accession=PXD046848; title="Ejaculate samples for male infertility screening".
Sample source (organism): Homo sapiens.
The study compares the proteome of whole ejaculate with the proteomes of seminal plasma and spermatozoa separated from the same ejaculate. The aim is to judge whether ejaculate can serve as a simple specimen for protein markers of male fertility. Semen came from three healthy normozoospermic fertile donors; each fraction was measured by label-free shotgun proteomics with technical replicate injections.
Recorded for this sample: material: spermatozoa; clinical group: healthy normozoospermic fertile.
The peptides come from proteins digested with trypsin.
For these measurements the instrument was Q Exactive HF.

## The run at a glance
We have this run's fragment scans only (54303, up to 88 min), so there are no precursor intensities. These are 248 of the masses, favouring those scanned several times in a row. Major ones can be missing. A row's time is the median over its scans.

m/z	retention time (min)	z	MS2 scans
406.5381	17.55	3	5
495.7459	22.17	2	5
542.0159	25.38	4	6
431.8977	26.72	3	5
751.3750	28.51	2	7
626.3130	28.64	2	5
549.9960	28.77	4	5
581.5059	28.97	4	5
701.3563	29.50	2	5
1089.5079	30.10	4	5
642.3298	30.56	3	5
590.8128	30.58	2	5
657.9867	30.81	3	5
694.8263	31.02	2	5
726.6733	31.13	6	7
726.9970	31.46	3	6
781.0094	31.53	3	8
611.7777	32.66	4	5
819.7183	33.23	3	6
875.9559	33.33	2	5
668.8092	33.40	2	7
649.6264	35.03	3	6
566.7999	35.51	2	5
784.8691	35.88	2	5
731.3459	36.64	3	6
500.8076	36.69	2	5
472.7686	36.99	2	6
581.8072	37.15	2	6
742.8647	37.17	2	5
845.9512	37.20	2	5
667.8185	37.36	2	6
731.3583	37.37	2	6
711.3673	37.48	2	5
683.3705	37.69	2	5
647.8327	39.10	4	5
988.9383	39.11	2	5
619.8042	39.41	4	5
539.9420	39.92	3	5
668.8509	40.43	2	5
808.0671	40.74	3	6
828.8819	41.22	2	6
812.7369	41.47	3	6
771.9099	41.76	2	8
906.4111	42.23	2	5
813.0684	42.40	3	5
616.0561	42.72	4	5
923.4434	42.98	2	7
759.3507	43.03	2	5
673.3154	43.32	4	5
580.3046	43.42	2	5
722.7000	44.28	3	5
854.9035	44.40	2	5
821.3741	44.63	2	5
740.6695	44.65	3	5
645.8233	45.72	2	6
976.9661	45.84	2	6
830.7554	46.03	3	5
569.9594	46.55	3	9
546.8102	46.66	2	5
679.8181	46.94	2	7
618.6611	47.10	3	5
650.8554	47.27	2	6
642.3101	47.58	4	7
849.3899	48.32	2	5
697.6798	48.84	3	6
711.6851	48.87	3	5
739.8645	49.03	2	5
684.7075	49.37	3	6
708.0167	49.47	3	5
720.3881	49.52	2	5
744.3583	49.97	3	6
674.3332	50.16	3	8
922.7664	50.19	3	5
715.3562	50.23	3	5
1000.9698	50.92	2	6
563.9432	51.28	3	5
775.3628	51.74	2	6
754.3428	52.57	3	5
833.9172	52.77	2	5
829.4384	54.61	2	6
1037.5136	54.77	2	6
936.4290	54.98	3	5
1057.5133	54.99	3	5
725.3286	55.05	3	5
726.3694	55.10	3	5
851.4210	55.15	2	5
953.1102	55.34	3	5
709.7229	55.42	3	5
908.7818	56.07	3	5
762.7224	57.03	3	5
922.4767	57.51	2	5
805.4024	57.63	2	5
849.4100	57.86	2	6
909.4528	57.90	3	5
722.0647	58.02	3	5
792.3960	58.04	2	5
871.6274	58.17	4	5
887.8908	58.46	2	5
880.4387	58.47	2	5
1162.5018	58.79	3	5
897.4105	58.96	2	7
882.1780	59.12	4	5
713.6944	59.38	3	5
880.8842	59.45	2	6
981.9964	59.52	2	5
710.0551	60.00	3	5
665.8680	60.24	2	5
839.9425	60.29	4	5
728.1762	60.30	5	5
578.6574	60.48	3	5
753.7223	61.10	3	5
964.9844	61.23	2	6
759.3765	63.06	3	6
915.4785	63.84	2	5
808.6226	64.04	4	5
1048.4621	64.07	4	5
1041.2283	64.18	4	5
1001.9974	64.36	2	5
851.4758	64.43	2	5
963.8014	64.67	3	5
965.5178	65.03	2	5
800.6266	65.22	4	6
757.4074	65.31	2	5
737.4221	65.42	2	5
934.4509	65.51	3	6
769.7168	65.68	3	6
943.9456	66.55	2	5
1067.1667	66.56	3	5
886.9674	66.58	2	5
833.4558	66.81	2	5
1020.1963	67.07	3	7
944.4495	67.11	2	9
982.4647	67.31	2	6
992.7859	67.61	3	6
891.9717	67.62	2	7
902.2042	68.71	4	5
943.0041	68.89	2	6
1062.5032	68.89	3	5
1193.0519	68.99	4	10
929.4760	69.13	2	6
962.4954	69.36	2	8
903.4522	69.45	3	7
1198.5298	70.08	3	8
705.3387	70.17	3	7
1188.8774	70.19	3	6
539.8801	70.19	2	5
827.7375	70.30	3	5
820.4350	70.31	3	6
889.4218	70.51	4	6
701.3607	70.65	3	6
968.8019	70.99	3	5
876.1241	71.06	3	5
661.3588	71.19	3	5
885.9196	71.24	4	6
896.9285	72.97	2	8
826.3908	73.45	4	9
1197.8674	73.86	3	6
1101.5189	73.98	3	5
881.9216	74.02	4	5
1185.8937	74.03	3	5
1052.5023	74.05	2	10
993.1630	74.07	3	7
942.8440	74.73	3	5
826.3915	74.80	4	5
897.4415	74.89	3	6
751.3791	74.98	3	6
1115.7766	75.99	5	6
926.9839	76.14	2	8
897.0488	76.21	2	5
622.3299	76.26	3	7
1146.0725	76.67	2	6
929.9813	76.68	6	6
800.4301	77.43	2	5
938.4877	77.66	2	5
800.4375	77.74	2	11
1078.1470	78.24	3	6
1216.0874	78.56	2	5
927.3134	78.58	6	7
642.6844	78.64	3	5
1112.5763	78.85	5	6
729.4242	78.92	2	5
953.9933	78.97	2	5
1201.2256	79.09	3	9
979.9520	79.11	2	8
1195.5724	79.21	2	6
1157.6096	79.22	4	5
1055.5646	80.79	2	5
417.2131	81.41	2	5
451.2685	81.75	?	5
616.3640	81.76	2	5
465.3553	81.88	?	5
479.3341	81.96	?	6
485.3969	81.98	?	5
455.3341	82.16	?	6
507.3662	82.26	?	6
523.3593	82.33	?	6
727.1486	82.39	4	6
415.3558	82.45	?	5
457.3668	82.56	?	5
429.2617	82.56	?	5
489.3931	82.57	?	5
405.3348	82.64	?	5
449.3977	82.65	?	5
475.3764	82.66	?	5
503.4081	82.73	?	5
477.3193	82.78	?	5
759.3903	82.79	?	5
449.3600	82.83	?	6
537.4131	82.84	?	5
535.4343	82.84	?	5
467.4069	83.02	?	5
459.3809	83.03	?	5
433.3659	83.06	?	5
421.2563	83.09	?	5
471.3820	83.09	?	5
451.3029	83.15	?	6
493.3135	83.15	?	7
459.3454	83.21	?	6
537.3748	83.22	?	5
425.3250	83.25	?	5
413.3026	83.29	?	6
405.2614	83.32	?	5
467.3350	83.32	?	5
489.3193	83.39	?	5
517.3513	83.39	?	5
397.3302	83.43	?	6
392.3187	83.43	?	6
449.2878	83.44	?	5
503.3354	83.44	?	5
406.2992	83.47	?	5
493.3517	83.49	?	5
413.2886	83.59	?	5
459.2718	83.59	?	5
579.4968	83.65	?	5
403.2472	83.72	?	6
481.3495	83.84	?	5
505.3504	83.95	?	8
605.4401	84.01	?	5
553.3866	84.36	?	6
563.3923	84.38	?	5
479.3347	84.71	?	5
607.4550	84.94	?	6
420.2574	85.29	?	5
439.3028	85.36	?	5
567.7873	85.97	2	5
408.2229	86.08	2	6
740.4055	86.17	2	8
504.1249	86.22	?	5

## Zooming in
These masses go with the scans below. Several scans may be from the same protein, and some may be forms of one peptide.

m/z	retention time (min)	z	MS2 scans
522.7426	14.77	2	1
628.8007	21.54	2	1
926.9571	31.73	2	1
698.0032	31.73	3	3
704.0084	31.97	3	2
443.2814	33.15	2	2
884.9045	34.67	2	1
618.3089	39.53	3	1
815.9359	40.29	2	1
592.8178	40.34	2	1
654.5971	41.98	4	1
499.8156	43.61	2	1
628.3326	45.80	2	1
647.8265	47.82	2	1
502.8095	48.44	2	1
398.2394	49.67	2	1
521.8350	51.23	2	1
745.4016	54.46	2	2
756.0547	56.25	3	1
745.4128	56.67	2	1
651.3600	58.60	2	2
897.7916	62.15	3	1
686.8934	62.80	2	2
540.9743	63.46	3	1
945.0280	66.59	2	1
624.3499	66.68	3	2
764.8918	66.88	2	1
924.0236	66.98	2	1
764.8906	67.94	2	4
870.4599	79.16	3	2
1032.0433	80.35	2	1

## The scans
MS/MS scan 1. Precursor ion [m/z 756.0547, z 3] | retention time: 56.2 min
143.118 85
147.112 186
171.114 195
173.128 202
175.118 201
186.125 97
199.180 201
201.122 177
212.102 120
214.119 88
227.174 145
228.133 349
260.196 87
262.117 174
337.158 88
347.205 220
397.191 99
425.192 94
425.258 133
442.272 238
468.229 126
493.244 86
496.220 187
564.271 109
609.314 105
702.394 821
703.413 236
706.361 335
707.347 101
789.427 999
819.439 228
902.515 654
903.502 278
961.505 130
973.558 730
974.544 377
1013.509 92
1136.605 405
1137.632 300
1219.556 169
Interpretation: TVM[Oxidation]VGDRLDTDILLGATC[Carbamidomethyl]GLK isolated at M+2 [0.75]
Peak identities: 147.112 y1, 173.128 a2, 201.122 b2, 260.196 y2, 493.244 b9-H2O++, 706.361 y7, 819.439 y8, 1219.556 b11

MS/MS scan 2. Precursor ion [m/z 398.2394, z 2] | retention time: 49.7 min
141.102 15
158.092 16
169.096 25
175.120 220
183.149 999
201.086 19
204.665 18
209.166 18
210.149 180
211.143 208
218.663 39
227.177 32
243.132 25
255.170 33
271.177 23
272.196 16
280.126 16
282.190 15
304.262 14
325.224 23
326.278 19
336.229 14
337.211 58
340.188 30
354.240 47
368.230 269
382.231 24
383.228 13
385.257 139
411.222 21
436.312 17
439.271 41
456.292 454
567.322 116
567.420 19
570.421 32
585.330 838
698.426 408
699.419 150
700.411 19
Interpretation: PIEAPIR [0.98]
Peak identities: 141.102 int AP-CO, 158.092 y1-NH3, 169.096 int AP, 175.120 y1, 183.149 a2, 201.086 int EA, 211.143 b2, 243.132 int IE, 271.177 y2-NH3, 340.188 b3, 368.230 y3-NH3, 383.228 a4, 385.257 y3, 411.222 b4, 439.271 y4-NH3, 456.292 y4, 567.322 y5-H2O, 585.330 y5, 698.426 y6

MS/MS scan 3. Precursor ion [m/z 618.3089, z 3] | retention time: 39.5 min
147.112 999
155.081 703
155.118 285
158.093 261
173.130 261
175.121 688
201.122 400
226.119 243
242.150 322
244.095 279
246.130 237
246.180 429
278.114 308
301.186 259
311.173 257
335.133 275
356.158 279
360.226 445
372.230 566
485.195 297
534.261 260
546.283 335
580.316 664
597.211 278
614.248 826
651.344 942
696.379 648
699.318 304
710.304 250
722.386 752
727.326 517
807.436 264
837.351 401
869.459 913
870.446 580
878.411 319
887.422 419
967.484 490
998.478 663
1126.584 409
Interpretation: PGSNEEIKEFAAGYNVK [0.99]
Peak identities: 147.112 y1, 155.081 b2, 246.180 y2, 278.114 int YN, 335.133 int GYN, 356.158 b4, 360.226 y3, 485.195 b5, 580.316 y5, 597.211 b6-NH3, 614.248 b6, 651.344 y6, 710.304 b7-NH3, 722.386 y7, 727.326 b7, 869.459 y8, 998.478 y9, 1126.584 y10

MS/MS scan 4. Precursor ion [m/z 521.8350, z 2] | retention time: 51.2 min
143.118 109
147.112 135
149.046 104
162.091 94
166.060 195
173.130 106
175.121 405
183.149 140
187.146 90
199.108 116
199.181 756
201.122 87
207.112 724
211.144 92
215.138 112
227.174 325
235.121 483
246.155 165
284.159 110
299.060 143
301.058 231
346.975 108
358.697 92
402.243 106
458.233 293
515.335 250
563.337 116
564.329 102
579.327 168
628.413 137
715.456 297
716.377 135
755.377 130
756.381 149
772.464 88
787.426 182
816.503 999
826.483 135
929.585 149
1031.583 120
Interpretation: ILTSILNIR [0.99]
Peak identities: 175.121 y1, 199.181 a2, 227.174 b2, 402.243 y3, 515.335 y4, 628.413 y5, 715.456 y6, 816.503 y7, 929.585 y8

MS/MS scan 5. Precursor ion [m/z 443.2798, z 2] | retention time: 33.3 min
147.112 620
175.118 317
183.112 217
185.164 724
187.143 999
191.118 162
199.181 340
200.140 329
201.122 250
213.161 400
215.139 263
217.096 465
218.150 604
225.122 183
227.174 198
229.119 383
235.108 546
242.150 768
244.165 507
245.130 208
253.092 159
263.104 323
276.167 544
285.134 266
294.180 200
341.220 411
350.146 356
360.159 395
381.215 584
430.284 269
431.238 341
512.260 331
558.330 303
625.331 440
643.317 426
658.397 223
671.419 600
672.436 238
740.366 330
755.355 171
Interpretation: TLLQAALR [0.70]
Peak identities: 175.118 y1, 187.143 a2, 215.139 b2, 430.284 y4, 558.330 y5, 671.419 y6

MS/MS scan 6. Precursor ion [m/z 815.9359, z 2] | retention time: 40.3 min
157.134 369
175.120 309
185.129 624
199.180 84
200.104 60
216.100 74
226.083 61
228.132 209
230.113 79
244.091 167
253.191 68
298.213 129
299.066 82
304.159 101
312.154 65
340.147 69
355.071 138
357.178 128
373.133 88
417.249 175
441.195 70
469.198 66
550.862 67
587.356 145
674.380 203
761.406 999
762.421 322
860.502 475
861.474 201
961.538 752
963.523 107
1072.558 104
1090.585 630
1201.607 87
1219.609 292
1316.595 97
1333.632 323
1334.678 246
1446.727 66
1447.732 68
Interpretation: ALLNEETVSSGIIER [0.99]
Peak identities: 157.134 a2, 175.120 y1, 185.129 b2, 216.100 int NE-CO, 226.083 int NE-H2O, 228.132 int LN, 244.091 int NE, 298.213 b3, 304.159 y2, 357.178 int LNE, 373.133 int NEE, 417.249 y3, 587.356 y5, 674.380 y6, 761.406 y7, 961.538 y9, 1072.558 y10-H2O, 1090.585 y10, 1201.607 y11-H2O, 1219.609 y11, 1446.727 y13, 1447.732 y13 iso1

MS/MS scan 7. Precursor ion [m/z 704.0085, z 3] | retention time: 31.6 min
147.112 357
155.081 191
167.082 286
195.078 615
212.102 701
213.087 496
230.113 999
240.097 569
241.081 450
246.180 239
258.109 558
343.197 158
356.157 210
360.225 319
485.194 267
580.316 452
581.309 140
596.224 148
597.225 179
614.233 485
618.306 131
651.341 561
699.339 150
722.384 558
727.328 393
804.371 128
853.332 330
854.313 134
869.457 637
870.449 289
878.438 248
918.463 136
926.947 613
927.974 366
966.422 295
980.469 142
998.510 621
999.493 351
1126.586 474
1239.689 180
Relative to scan 3, this peptide measures about 257.10 Da heavier. The peaks in common include that scan's y1, y2, y3, y5, y6, y7, y8 and y10.
Interpretation: QEPGSNEEIKEFAAGYNVK [0.99]
Peak identities: 147.112 y1, 155.081 int PG, 230.113 a2, 240.097 b2-H2O, 241.081 b2-NH3, 246.180 y2, 258.109 b2, 343.197 y3-NH3, 356.157 int PGSN, 360.225 y3, 580.316 y5, 596.224 b6-NH3, 618.306 y17+++, 651.341 y6, 722.384 y7, 853.332 b8-H2O, 854.313 b8-NH3, 869.457 y8, 878.438 y16++, 926.947 y17++, 966.422 b9-H2O, 980.469 y9-H2O, 998.510 y9, 1126.586 y10, 1239.689 y11

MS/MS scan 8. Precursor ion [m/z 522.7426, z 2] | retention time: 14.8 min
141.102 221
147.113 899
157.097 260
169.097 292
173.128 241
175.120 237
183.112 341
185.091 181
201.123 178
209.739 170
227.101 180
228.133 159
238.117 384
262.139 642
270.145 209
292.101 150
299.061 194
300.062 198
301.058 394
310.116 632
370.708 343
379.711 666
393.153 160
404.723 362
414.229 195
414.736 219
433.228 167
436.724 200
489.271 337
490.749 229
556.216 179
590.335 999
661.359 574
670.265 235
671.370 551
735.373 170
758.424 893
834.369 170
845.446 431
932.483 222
Interpretation: DGHM[Oxidation]VNLDK [0.99]
Peak identities: 147.113 y1, 262.139 y2, 292.101 b3-H2O, 310.116 b3, 393.153 b4-CH4SO, 404.723 y7-CH4SO++, 436.724 y7++, 489.271 y4, 490.749 precursor-CH4SO++, 556.216 b5, 670.265 b6, 671.370 y6-CH4SO, 735.373 y6

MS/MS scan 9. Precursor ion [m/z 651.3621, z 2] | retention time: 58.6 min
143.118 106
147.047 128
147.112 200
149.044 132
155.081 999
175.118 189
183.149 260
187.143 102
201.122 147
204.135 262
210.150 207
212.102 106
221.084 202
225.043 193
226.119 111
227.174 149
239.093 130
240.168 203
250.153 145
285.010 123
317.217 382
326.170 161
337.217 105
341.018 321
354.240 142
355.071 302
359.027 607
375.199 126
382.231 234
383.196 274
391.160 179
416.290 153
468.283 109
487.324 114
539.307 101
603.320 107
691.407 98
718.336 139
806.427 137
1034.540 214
Interpretation: GPIDIDGFAVLGK [0.99]
Peak identities: 147.112 y1, 155.081 b2, 204.135 y2, 240.168 a3, 250.153 b3-H2O, 317.217 y3, 326.170 int PID, 375.199 int GFAV, 383.196 b4, 391.160 int DGFA, 416.290 y4, 487.324 y5, 691.407 y7, 806.427 y8, 1034.540 y10

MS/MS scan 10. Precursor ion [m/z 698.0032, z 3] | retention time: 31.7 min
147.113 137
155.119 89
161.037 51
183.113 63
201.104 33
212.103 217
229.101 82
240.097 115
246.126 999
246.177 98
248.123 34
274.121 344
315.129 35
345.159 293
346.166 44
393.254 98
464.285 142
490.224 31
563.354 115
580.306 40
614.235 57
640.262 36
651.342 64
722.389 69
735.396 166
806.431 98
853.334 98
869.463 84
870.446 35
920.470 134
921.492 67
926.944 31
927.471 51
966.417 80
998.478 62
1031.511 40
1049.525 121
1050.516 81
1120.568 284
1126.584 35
Interpretation: QE[Dehydrated]PGSNEEIKEFAAGYNVK [0.45] or QEPGSNE[Dehydrated]EIKEFAAGYNVK [0.15] or QEPGSNEE[Dehydrated]IKEFAAGYNVK [0.15] or QEPGS[Dehydrated]NEEIKEFAAGYNVK [0.10]
Too few site-determining ions to place the modification firmly.
Peak identities under the best match: 147.113 y1, 212.103 a2, 240.097 b2, 246.177 y2, 580.306 y5, 614.235 int PGSNEE, 651.342 y6, 722.389 y7, 853.334 b8, 869.463 y8, 926.944 y17++, 966.417 b9, 998.478 y9, 1126.584 y10

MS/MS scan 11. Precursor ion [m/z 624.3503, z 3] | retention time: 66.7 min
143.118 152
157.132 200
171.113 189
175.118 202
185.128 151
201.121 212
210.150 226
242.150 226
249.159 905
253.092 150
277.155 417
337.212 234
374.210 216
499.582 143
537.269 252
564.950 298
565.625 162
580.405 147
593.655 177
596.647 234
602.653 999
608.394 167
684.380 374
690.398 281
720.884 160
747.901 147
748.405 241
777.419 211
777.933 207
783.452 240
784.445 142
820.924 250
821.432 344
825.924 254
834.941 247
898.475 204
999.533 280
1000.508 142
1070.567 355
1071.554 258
Interpretation: LYIGLAGLATDVQT[Dehydrated]VAQR [0.40]
Peak identities: 175.118 y1, 242.150 int GLA, 249.159 a2, 277.155 b2, 374.210 y3, 684.380 y6, 783.452 y7, 898.475 y8, 999.533 y9, 1070.567 y10

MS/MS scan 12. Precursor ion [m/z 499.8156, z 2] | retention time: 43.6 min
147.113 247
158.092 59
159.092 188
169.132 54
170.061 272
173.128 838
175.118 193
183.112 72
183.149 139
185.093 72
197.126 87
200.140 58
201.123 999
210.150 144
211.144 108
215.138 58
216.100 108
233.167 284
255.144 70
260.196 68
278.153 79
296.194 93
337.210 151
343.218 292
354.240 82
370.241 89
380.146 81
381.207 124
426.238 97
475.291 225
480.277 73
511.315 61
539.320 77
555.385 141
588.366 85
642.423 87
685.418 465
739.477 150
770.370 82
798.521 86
Interpretation: SILPITNIK [0.99]
Peak identities: 147.113 y1, 173.128 a2, 183.112 b2-H2O, 183.149 int LP-CO, 197.126 int IT-H2O, 201.123 b2, 211.144 int LP, 215.138 int IT, 260.196 y2, 296.194 b3-H2O, 343.218 y6++, 475.291 y4, 539.320 int PITNI, 588.366 y5, 685.418 y6, 798.521 y7

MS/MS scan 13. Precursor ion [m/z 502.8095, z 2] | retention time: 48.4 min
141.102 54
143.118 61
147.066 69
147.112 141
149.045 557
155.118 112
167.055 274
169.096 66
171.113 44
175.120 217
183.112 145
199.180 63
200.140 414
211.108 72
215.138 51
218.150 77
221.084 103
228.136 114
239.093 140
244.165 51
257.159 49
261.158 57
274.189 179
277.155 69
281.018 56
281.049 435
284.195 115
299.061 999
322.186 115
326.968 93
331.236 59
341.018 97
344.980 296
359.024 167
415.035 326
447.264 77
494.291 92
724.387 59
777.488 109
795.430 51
Interpretation: NLGLLYIAK [0.99]
Peak identities: 147.112 y1, 200.140 a2, 211.108 b2-NH3, 218.150 y2, 228.136 b2, 257.159 a3, 331.236 y3, 494.291 y4, 777.488 y7

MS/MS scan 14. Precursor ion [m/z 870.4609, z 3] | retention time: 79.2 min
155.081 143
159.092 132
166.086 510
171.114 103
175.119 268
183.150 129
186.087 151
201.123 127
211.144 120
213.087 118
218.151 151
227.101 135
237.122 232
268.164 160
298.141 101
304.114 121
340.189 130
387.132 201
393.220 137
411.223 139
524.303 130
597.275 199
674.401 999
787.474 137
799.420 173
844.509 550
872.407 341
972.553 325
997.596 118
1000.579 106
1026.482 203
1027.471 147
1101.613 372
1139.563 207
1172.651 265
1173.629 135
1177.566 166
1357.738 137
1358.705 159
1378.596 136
Interpretation: C[Carbamidomethyl]PEPIFQPGLLGQAEQGLPALAFR [0.99]
Peak identities: 155.081 int PG, 171.114 int GL, 175.119 y1, 183.150 int PI-CO, 186.087 int GQ, 211.144 int PI, 340.189 int EPI, 387.132 b3, 393.220 y3, 597.275 b5, 674.401 y6, 787.474 y7, 844.509 y8, 872.407 b7, 972.553 y9, 1026.482 b9, 1101.613 y10, 1139.563 b10, 1172.651 y11, 1357.738 y13

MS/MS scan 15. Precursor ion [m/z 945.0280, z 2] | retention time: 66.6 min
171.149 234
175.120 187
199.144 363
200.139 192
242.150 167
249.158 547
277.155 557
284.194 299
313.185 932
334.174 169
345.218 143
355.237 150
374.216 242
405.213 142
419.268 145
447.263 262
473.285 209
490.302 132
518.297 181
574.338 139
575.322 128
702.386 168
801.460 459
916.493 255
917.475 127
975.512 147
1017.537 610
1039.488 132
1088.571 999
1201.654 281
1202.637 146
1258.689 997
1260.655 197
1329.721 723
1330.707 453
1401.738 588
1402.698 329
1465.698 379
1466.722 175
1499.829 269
Interpretation: LYIGLAGLATDVQTVAQR [0.99]
Peak identities: 175.120 y1, 242.150 int GLA, 249.158 a2, 277.155 b2, 355.237 int IGLA, 374.216 y3, 419.268 a4, 447.263 b4, 473.285 y4, 574.338 y5, 702.386 y6, 801.460 y7, 916.493 y8, 1017.537 y9, 1088.571 y10, 1201.654 y11, 1258.689 y12, 1329.721 y13, 1499.829 y15

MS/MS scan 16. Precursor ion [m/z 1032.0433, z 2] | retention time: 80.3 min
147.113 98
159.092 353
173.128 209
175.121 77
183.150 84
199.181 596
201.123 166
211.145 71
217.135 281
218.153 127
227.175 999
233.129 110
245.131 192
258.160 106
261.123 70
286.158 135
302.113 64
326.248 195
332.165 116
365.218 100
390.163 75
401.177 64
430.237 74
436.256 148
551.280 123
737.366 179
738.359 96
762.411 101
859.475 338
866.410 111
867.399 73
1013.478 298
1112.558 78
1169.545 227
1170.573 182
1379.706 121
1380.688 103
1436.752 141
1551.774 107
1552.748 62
Interpretation: unassigned

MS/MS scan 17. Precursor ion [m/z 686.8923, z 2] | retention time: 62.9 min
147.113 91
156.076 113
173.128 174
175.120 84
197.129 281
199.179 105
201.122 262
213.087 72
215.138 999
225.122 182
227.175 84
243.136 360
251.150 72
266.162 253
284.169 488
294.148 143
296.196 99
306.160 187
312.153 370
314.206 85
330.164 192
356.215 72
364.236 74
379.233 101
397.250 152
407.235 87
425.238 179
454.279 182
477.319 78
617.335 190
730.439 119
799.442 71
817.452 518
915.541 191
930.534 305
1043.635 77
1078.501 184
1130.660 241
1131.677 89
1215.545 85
Interpretation: TLNFRGSILSHK [0.65] or ETLVLKLNATDR [0.15]
Another sequence also explains some of the peaks.
Peak identities under the best match: 147.113 y1, 197.129 b2-H2O, 215.138 b2, 266.162 y2-H2O, 284.169 y2, 296.196 int SIL-H2O, 312.153 b3-NH3, 314.206 int SIL

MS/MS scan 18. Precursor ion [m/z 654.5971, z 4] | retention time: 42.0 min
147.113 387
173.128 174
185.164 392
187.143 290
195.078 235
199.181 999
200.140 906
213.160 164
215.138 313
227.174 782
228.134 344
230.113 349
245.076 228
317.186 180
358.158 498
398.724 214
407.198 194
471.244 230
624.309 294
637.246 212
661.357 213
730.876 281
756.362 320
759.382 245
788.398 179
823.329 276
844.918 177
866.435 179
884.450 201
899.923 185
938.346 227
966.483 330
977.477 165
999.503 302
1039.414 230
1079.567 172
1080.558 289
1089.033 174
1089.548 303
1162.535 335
Interpretation: IILVSSANEIDVRPC[Carbamidomethyl]PLNPNEHK [0.90]
Peak identities: 147.113 y1, 199.181 a2, 227.174 b2, 624.309 y5, 730.876 y12++, 759.382 y20+++, 788.398 y13++, 844.918 y14++, 966.483 y16++, 1089.033 y19++

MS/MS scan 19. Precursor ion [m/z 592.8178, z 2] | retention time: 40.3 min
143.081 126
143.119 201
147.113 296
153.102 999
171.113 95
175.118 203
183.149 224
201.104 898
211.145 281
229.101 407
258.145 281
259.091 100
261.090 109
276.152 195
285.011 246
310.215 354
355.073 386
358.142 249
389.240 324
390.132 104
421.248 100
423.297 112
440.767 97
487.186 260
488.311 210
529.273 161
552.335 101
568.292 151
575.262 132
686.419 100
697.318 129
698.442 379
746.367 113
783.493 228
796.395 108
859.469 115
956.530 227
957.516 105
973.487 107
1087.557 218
Interpretation: PMEEPLVIEK [0.99]
Peak identities: 147.113 y1, 183.149 int PL-CO, 201.104 a2, 211.145 int PL, 229.101 b2, 258.145 y2-H2O, 259.091 int EE, 261.090 int ME, 276.152 y2, 358.142 b3, 389.240 y3, 390.132 int MEE, 423.297 int PLVI, 487.186 b4, 488.311 y4, 552.335 int PLVIE, 697.318 b6, 698.442 y6, 796.395 b7, 956.530 y8, 1087.557 y9

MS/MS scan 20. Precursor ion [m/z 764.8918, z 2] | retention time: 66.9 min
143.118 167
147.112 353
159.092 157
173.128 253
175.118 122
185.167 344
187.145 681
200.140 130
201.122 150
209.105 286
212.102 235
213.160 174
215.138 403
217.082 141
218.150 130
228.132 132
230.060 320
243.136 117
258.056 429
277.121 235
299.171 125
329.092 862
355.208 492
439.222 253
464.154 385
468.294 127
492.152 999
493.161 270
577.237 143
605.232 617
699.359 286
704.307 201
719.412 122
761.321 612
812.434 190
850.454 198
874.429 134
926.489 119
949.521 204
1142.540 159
Interpretation: TLMSM[Oxidation]VANLLYEK [0.45] or TLM[Oxidation]SMVANLLYEK [0.10]
Too few site-determining ions to place the modification firmly.
Peak identities under the best match: 147.112 y1, 187.145 a2, 215.138 b2, 439.222 y3, 850.454 y7, 949.521 y8

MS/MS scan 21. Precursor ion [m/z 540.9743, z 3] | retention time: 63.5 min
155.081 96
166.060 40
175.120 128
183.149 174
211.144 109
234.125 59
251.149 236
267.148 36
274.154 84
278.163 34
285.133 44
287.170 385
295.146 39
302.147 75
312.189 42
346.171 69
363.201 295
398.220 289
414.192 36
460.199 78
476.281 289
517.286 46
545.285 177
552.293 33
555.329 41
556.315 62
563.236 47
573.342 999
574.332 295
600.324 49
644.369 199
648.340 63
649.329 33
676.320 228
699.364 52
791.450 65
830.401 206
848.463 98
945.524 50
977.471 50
Interpretation: not identified

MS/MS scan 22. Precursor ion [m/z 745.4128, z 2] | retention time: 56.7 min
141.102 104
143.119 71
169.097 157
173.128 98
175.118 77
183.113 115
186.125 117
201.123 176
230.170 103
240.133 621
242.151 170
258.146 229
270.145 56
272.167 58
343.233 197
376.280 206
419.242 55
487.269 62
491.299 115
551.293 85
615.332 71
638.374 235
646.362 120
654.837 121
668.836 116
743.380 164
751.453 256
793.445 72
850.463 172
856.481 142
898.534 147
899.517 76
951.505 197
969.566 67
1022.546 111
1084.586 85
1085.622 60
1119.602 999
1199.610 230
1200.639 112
Interpretation: VTGLPATGFGAVFPR [0.99]
Peak identities: 141.102 int PA-CO, 169.097 int PA, 173.128 a2, 175.118 y1, 183.113 b2-H2O, 201.123 b2, 240.133 b3-H2O, 258.146 b3, 270.145 int PAT, 272.167 y2, 419.242 y3, 551.293 y11-H2O++, 646.362 y6, 793.445 y7, 850.463 y8, 951.505 y9, 1022.546 y10, 1119.602 y11, 1200.639 b13-H2O

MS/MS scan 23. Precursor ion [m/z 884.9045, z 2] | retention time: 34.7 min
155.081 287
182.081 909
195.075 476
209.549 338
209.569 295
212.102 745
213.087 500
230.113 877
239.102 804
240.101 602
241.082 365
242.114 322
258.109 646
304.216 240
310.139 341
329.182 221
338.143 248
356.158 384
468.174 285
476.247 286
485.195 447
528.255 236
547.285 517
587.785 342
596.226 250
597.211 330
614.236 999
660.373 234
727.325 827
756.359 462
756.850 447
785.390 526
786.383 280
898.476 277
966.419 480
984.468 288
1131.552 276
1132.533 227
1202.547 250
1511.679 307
Compared with scan 7, the neutral mass is about 341.21 Da lighter. Shared peaks include that scan's b2. Shifted by that mass: that scan's y5 to 239.102 (y2 here), y6 to 310.139 (y3 here), y8 to 528.255 (y5 here), y10 to 785.390 (y7 here), y11 to 898.476 (y8 here).
Interpretation: QEPGSNEEIKEFAAGY [0.90]
Peak identities: 155.081 int PG, 182.081 y1, 230.113 a2, 239.102 y2, 240.101 b2-H2O, 241.082 b2-NH3, 242.114 int PGS, 258.109 b2, 310.139 y3, 356.158 int PGSN, 528.255 y5, 596.226 b6-NH3, 756.359 y14++, 756.850 b14-H2O++, 785.390 y7, 898.476 y8, 966.419 b9-H2O, 1511.679 y14

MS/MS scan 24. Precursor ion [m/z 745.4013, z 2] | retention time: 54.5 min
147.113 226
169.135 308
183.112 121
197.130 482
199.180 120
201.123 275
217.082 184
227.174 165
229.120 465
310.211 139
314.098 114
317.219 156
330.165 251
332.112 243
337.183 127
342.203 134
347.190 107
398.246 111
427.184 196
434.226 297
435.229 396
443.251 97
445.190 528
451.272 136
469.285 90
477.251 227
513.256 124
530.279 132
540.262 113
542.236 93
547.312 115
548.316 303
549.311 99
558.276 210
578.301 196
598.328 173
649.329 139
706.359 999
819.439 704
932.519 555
Interpretation: LDTDILLGATC[Carbamidomethyl]GLK [0.99]
Peak identities: 147.113 y1, 199.180 int IL-CO, 201.123 a2, 217.082 int DT, 227.174 int IL, 229.120 b2, 317.219 y3, 330.165 b3, 342.203 int DIL, 427.184 b4-H2O, 443.251 int TDIL, 445.190 b4, 477.251 y4, 530.279 a5, 540.262 b5-H2O, 558.276 b5, 578.301 y5, 649.329 y6, 706.359 y7, 819.439 y8, 932.519 y9

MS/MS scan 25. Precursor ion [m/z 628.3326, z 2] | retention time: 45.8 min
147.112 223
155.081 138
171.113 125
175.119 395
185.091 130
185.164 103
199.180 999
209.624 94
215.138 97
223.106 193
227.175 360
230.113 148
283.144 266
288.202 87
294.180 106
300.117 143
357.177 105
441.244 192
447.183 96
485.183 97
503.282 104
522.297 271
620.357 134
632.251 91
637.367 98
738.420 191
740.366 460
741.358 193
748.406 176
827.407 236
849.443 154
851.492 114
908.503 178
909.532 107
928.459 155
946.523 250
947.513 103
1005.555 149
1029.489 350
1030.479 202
Interpretation: ILTTSPSDFFK [0.99]
Peak identities: 147.112 y1, 199.180 a2, 227.175 b2, 294.180 y2, 300.117 int PSD, 441.244 y3, 740.366 y6, 827.407 y7, 928.459 y8, 1029.489 y9

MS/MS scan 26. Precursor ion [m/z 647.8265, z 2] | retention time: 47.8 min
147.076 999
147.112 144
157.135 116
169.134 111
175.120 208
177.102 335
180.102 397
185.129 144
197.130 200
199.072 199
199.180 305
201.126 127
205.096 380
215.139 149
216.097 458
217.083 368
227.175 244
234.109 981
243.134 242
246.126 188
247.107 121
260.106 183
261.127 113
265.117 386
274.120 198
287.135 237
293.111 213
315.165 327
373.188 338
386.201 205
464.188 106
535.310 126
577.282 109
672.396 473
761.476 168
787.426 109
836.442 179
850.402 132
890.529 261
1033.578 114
Interpretation: GFVC[Carbamidomethyl]IVTNVASQ [0.85]
Peak identities: 147.076 y1, 177.102 a2, 205.096 b2, 216.097 y2-H2O, 217.083 y2-NH3, 234.109 y2, 246.126 int C[Carbamidomethyl]I-CO, 260.106 int VC[Carbamidomethyl], 274.120 int C[Carbamidomethyl]I, 287.135 y3-H2O, 315.165 int VTN, 373.188 int VC[Carbamidomethyl]I, 386.201 y4-H2O, 464.188 b4, 577.282 b5

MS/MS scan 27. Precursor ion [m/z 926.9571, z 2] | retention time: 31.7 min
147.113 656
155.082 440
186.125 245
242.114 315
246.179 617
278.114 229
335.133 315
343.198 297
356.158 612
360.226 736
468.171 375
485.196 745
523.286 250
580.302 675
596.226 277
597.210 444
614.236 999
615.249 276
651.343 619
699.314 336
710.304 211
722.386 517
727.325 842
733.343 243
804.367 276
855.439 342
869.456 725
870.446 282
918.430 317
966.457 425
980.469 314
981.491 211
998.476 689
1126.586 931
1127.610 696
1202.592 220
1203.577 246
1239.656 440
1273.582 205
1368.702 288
Same neutral mass as scan 3, at another charge, but 8 min earlier. Recurring here: scan 3's y2, y3, y5, y6, y7, y8, y9 and y10.
Interpretation: PGSNEEIKEFAAGYNVK [0.98]
Peak identities: 147.113 y1, 155.082 b2, 242.114 b3, 246.179 y2, 278.114 int YN, 335.133 int GYN, 343.198 y3-NH3, 356.158 b4, 360.226 y3, 468.171 b5-NH3, 485.196 b5, 523.286 y4, 580.302 y5, 596.226 b6-H2O, 597.210 b6-NH3, 614.236 b6, 651.343 y6, 710.304 b7-NH3, 722.386 y7, 727.325 b7, 804.367 b15++, 869.456 y8, 918.430 precursor-NH3++, 966.457 b9-H2O, 980.469 y9-H2O, 998.476 y9, 1126.586 y10, 1202.592 b11, 1239.656 y11, 1273.582 b12, 1368.702 y12

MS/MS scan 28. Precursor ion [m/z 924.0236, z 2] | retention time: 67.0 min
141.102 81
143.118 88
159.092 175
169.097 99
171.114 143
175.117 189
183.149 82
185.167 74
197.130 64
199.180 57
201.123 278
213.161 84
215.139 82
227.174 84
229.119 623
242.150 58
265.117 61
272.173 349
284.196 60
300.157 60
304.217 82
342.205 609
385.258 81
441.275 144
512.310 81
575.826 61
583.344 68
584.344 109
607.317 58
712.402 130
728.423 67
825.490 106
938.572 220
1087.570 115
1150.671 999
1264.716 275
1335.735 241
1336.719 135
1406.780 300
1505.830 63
Interpretation: DLLVAANPDLLQQALPR [0.99]
Peak identities: 143.118 int VA-CO, 171.114 int VA, 175.117 y1, 185.167 int LV-CO, 199.180 int LL-CO, 201.123 a2, 213.161 int LV, 227.174 int LL, 229.119 b2, 242.150 int LQ, 272.173 y2, 284.196 int LVA, 342.205 b3, 385.258 y3, 441.275 b4, 512.310 b5, 575.826 y10++, 583.344 b6, 584.344 y5, 712.402 y6, 825.490 y7, 938.572 y8, 1150.671 y10, 1264.716 y11, 1335.735 y12, 1406.780 y13, 1505.830 y14

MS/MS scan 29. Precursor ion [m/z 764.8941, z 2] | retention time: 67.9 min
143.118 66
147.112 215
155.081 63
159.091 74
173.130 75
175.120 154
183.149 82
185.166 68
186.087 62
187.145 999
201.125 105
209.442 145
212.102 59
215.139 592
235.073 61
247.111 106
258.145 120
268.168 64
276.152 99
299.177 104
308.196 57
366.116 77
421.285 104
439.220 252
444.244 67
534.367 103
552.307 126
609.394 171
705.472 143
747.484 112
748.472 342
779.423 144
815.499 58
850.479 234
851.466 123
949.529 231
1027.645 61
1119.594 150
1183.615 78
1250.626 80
Interpretation: TLMSM[Oxidation]VANLLYEK [0.95]
Peak identities: 147.112 y1, 186.087 int AN, 187.145 a2, 215.139 b2, 235.073 int SM[Oxidation], 247.111 int M[Oxidation]V, 258.145 y2-H2O, 276.152 y2, 366.116 int MSM[Oxidation], 439.220 y3, 552.307 y4, 779.423 y6, 850.479 y7, 949.529 y8, 1183.615 y10

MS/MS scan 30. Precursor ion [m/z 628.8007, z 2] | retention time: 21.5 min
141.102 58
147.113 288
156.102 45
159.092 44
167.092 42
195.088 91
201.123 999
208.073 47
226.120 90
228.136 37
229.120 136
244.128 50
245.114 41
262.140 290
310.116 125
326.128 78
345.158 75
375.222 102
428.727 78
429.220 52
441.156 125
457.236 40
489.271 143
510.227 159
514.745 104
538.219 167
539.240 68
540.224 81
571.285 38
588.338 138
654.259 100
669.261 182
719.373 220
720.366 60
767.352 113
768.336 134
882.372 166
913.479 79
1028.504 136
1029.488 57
Against scan 8, this peptide measures about 212.12 Da heavier. The peaks in common include scan 8's y1, y2 and y4. Shifted by that mass: scan 8's b5 to 768.336 (b7 here), b6 to 882.372 (b8 here).
Interpretation: DIDGHMVNLDK [0.99]
Peak identities: 147.113 y1, 167.092 int GH-CO, 195.088 int GH, 201.123 a2, 228.136 int NL, 229.120 b2, 244.128 y2-H2O, 245.114 y2-NH3, 262.140 y2, 310.116 int DGH, 326.128 b3-H2O, 345.158 int MVN, 375.222 y3, 428.727 y7++, 441.156 int DGHM, 457.236 y8++, 489.271 y4, 510.227 a5, 514.745 y9++, 538.219 b5, 571.285 y10++, 588.338 y5, 669.261 b6, 719.373 y6, 768.336 b7, 882.372 b8

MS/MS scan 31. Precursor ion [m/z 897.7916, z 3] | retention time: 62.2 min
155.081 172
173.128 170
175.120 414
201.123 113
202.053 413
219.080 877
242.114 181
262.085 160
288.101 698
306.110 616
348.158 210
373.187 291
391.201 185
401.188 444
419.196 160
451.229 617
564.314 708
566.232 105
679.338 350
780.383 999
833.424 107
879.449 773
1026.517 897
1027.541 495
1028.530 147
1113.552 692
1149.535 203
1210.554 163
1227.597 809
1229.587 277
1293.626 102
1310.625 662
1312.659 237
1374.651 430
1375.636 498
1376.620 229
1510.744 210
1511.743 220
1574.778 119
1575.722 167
Interpretation: SFRSLSYIPSTFPPLRYLC[Carbamidomethyl]SGSR [0.25] or TGEVLISENVVASIQPAEGSFEGDLK isolated at M+2 [0.20]
Another sequence also explains some of the peaks.
Peak identities under the best match: 175.120 y1, 566.232 y5

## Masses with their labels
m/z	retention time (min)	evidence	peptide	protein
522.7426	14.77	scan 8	DGHM[Oxidation]VNLDK	GPX4
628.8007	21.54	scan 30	DIDGHMVNLDK	GPX4
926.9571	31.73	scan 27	PGSNEEIKEFAAGYNVK	GPX4
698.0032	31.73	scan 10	QE[Dehydrated]PGSNEEIKEFAAGYNVK (site uncertain)	GPX4
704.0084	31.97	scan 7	QEPGSNEEIKEFAAGYNVK	GPX4
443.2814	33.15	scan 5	TLLQAALR (uncertain)	IQCF6, if the peptide is right
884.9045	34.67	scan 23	QEPGSNEEIKEFAAGY	GPX4
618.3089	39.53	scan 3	PGSNEEIKEFAAGYNVK	GPX4
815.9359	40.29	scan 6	ALLNEETVSSGIIER	CFAP95
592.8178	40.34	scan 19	PMEEPLVIEK	GPX4
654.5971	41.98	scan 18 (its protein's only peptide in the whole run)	IILVSSANEIDVRPC[Carbamidomethyl]PLNPNEHK	IL1R1 (rests on one peptide)
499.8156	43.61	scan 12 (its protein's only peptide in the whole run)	SILPITNIK	ARMC3 (rests on one peptide)
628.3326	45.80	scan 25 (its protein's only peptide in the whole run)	ILTTSPSDFFK	IMMP1L (rests on one peptide)
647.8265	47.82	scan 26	GFVC[Carbamidomethyl]IVTNVASQ	GPX4
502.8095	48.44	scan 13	NLGLLYIAK	ZMYND12
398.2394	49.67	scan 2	PIEAPIR	MT-CO2
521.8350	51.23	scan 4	ILTSILNIR	ZMYND12
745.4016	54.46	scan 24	LDTDILLGATC[Carbamidomethyl]GLK	PGP
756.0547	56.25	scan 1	TVM[Oxidation]VGDRLDTDILLGATC[Carbamidomethyl]GLK isolated at M+2 (uncertain)	PGP, if the peptide is right
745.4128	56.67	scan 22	VTGLPATGFGAVFPR	CFAP95
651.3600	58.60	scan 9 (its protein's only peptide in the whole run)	GPIDIDGFAVLGK	COL9A1 (rests on one peptide)
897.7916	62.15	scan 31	SFRSLSYIPSTFPPLRYLC[Carbamidomethyl]SGSR (only a guess)	-
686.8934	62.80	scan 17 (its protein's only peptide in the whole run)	TLNFRGSILSHK (uncertain)	SORL1, if the peptide is right (rests on one peptide)
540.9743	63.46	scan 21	unlabelled	-
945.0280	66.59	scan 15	LYIGLAGLATDVQTVAQR	PSMB3
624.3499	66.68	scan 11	LYIGLAGLATDVQT[Dehydrated]VAQR (only a guess)	PSMB3, if the peptide is right
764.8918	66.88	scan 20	TLMSM[Oxidation]VANLLYEK (only a guess)	PSMB3, if the peptide is right
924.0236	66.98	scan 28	DLLVAANPDLLQQALPR	ACTL10
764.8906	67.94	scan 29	TLMSM[Oxidation]VANLLYEK	PSMB3
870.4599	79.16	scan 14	C[Carbamidomethyl]PEPIFQPGLLGQAEQGLPALAFR	ACTL10
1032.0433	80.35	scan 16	unlabelled	-

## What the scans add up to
- Scans 3, 7, 8, 10, 19, 23, 26, 27 and 30: 7 peptides of Phospholipid hydroperoxide glutathione peroxidase GPX4 (GPX4, P36969). These scans cover residues 48-58, 61-72, 108-126 and 182-191 of its 197 residues.
- Scans 4 and 13: 2 peptides of Zinc finger MYND domain-containing protein 12 (ZMYND12, Q9H0C1). These scans cover residues 177-185 and 287-295 of its 365 residues.
- Scans 6 and 22: 2 peptides of Cilia- and flagella-associated protein 95 (CFAP95, Q5VTT2). These scans cover residues 113-142 of its 229 residues.
- Scans 14 and 28: 2 peptides of Actin-like protein 10 (ACTL10, Q5JWF8). These scans cover residues 58-74 and 123-146 of its 245 residues.
- Scans 15 and 29: 2 peptides of Proteasome subunit beta type-3 (PSMB3, P49720). These scans cover residues 49-66 and 86-98 of its 205 residues. Scans 11 and 20 may belong here too.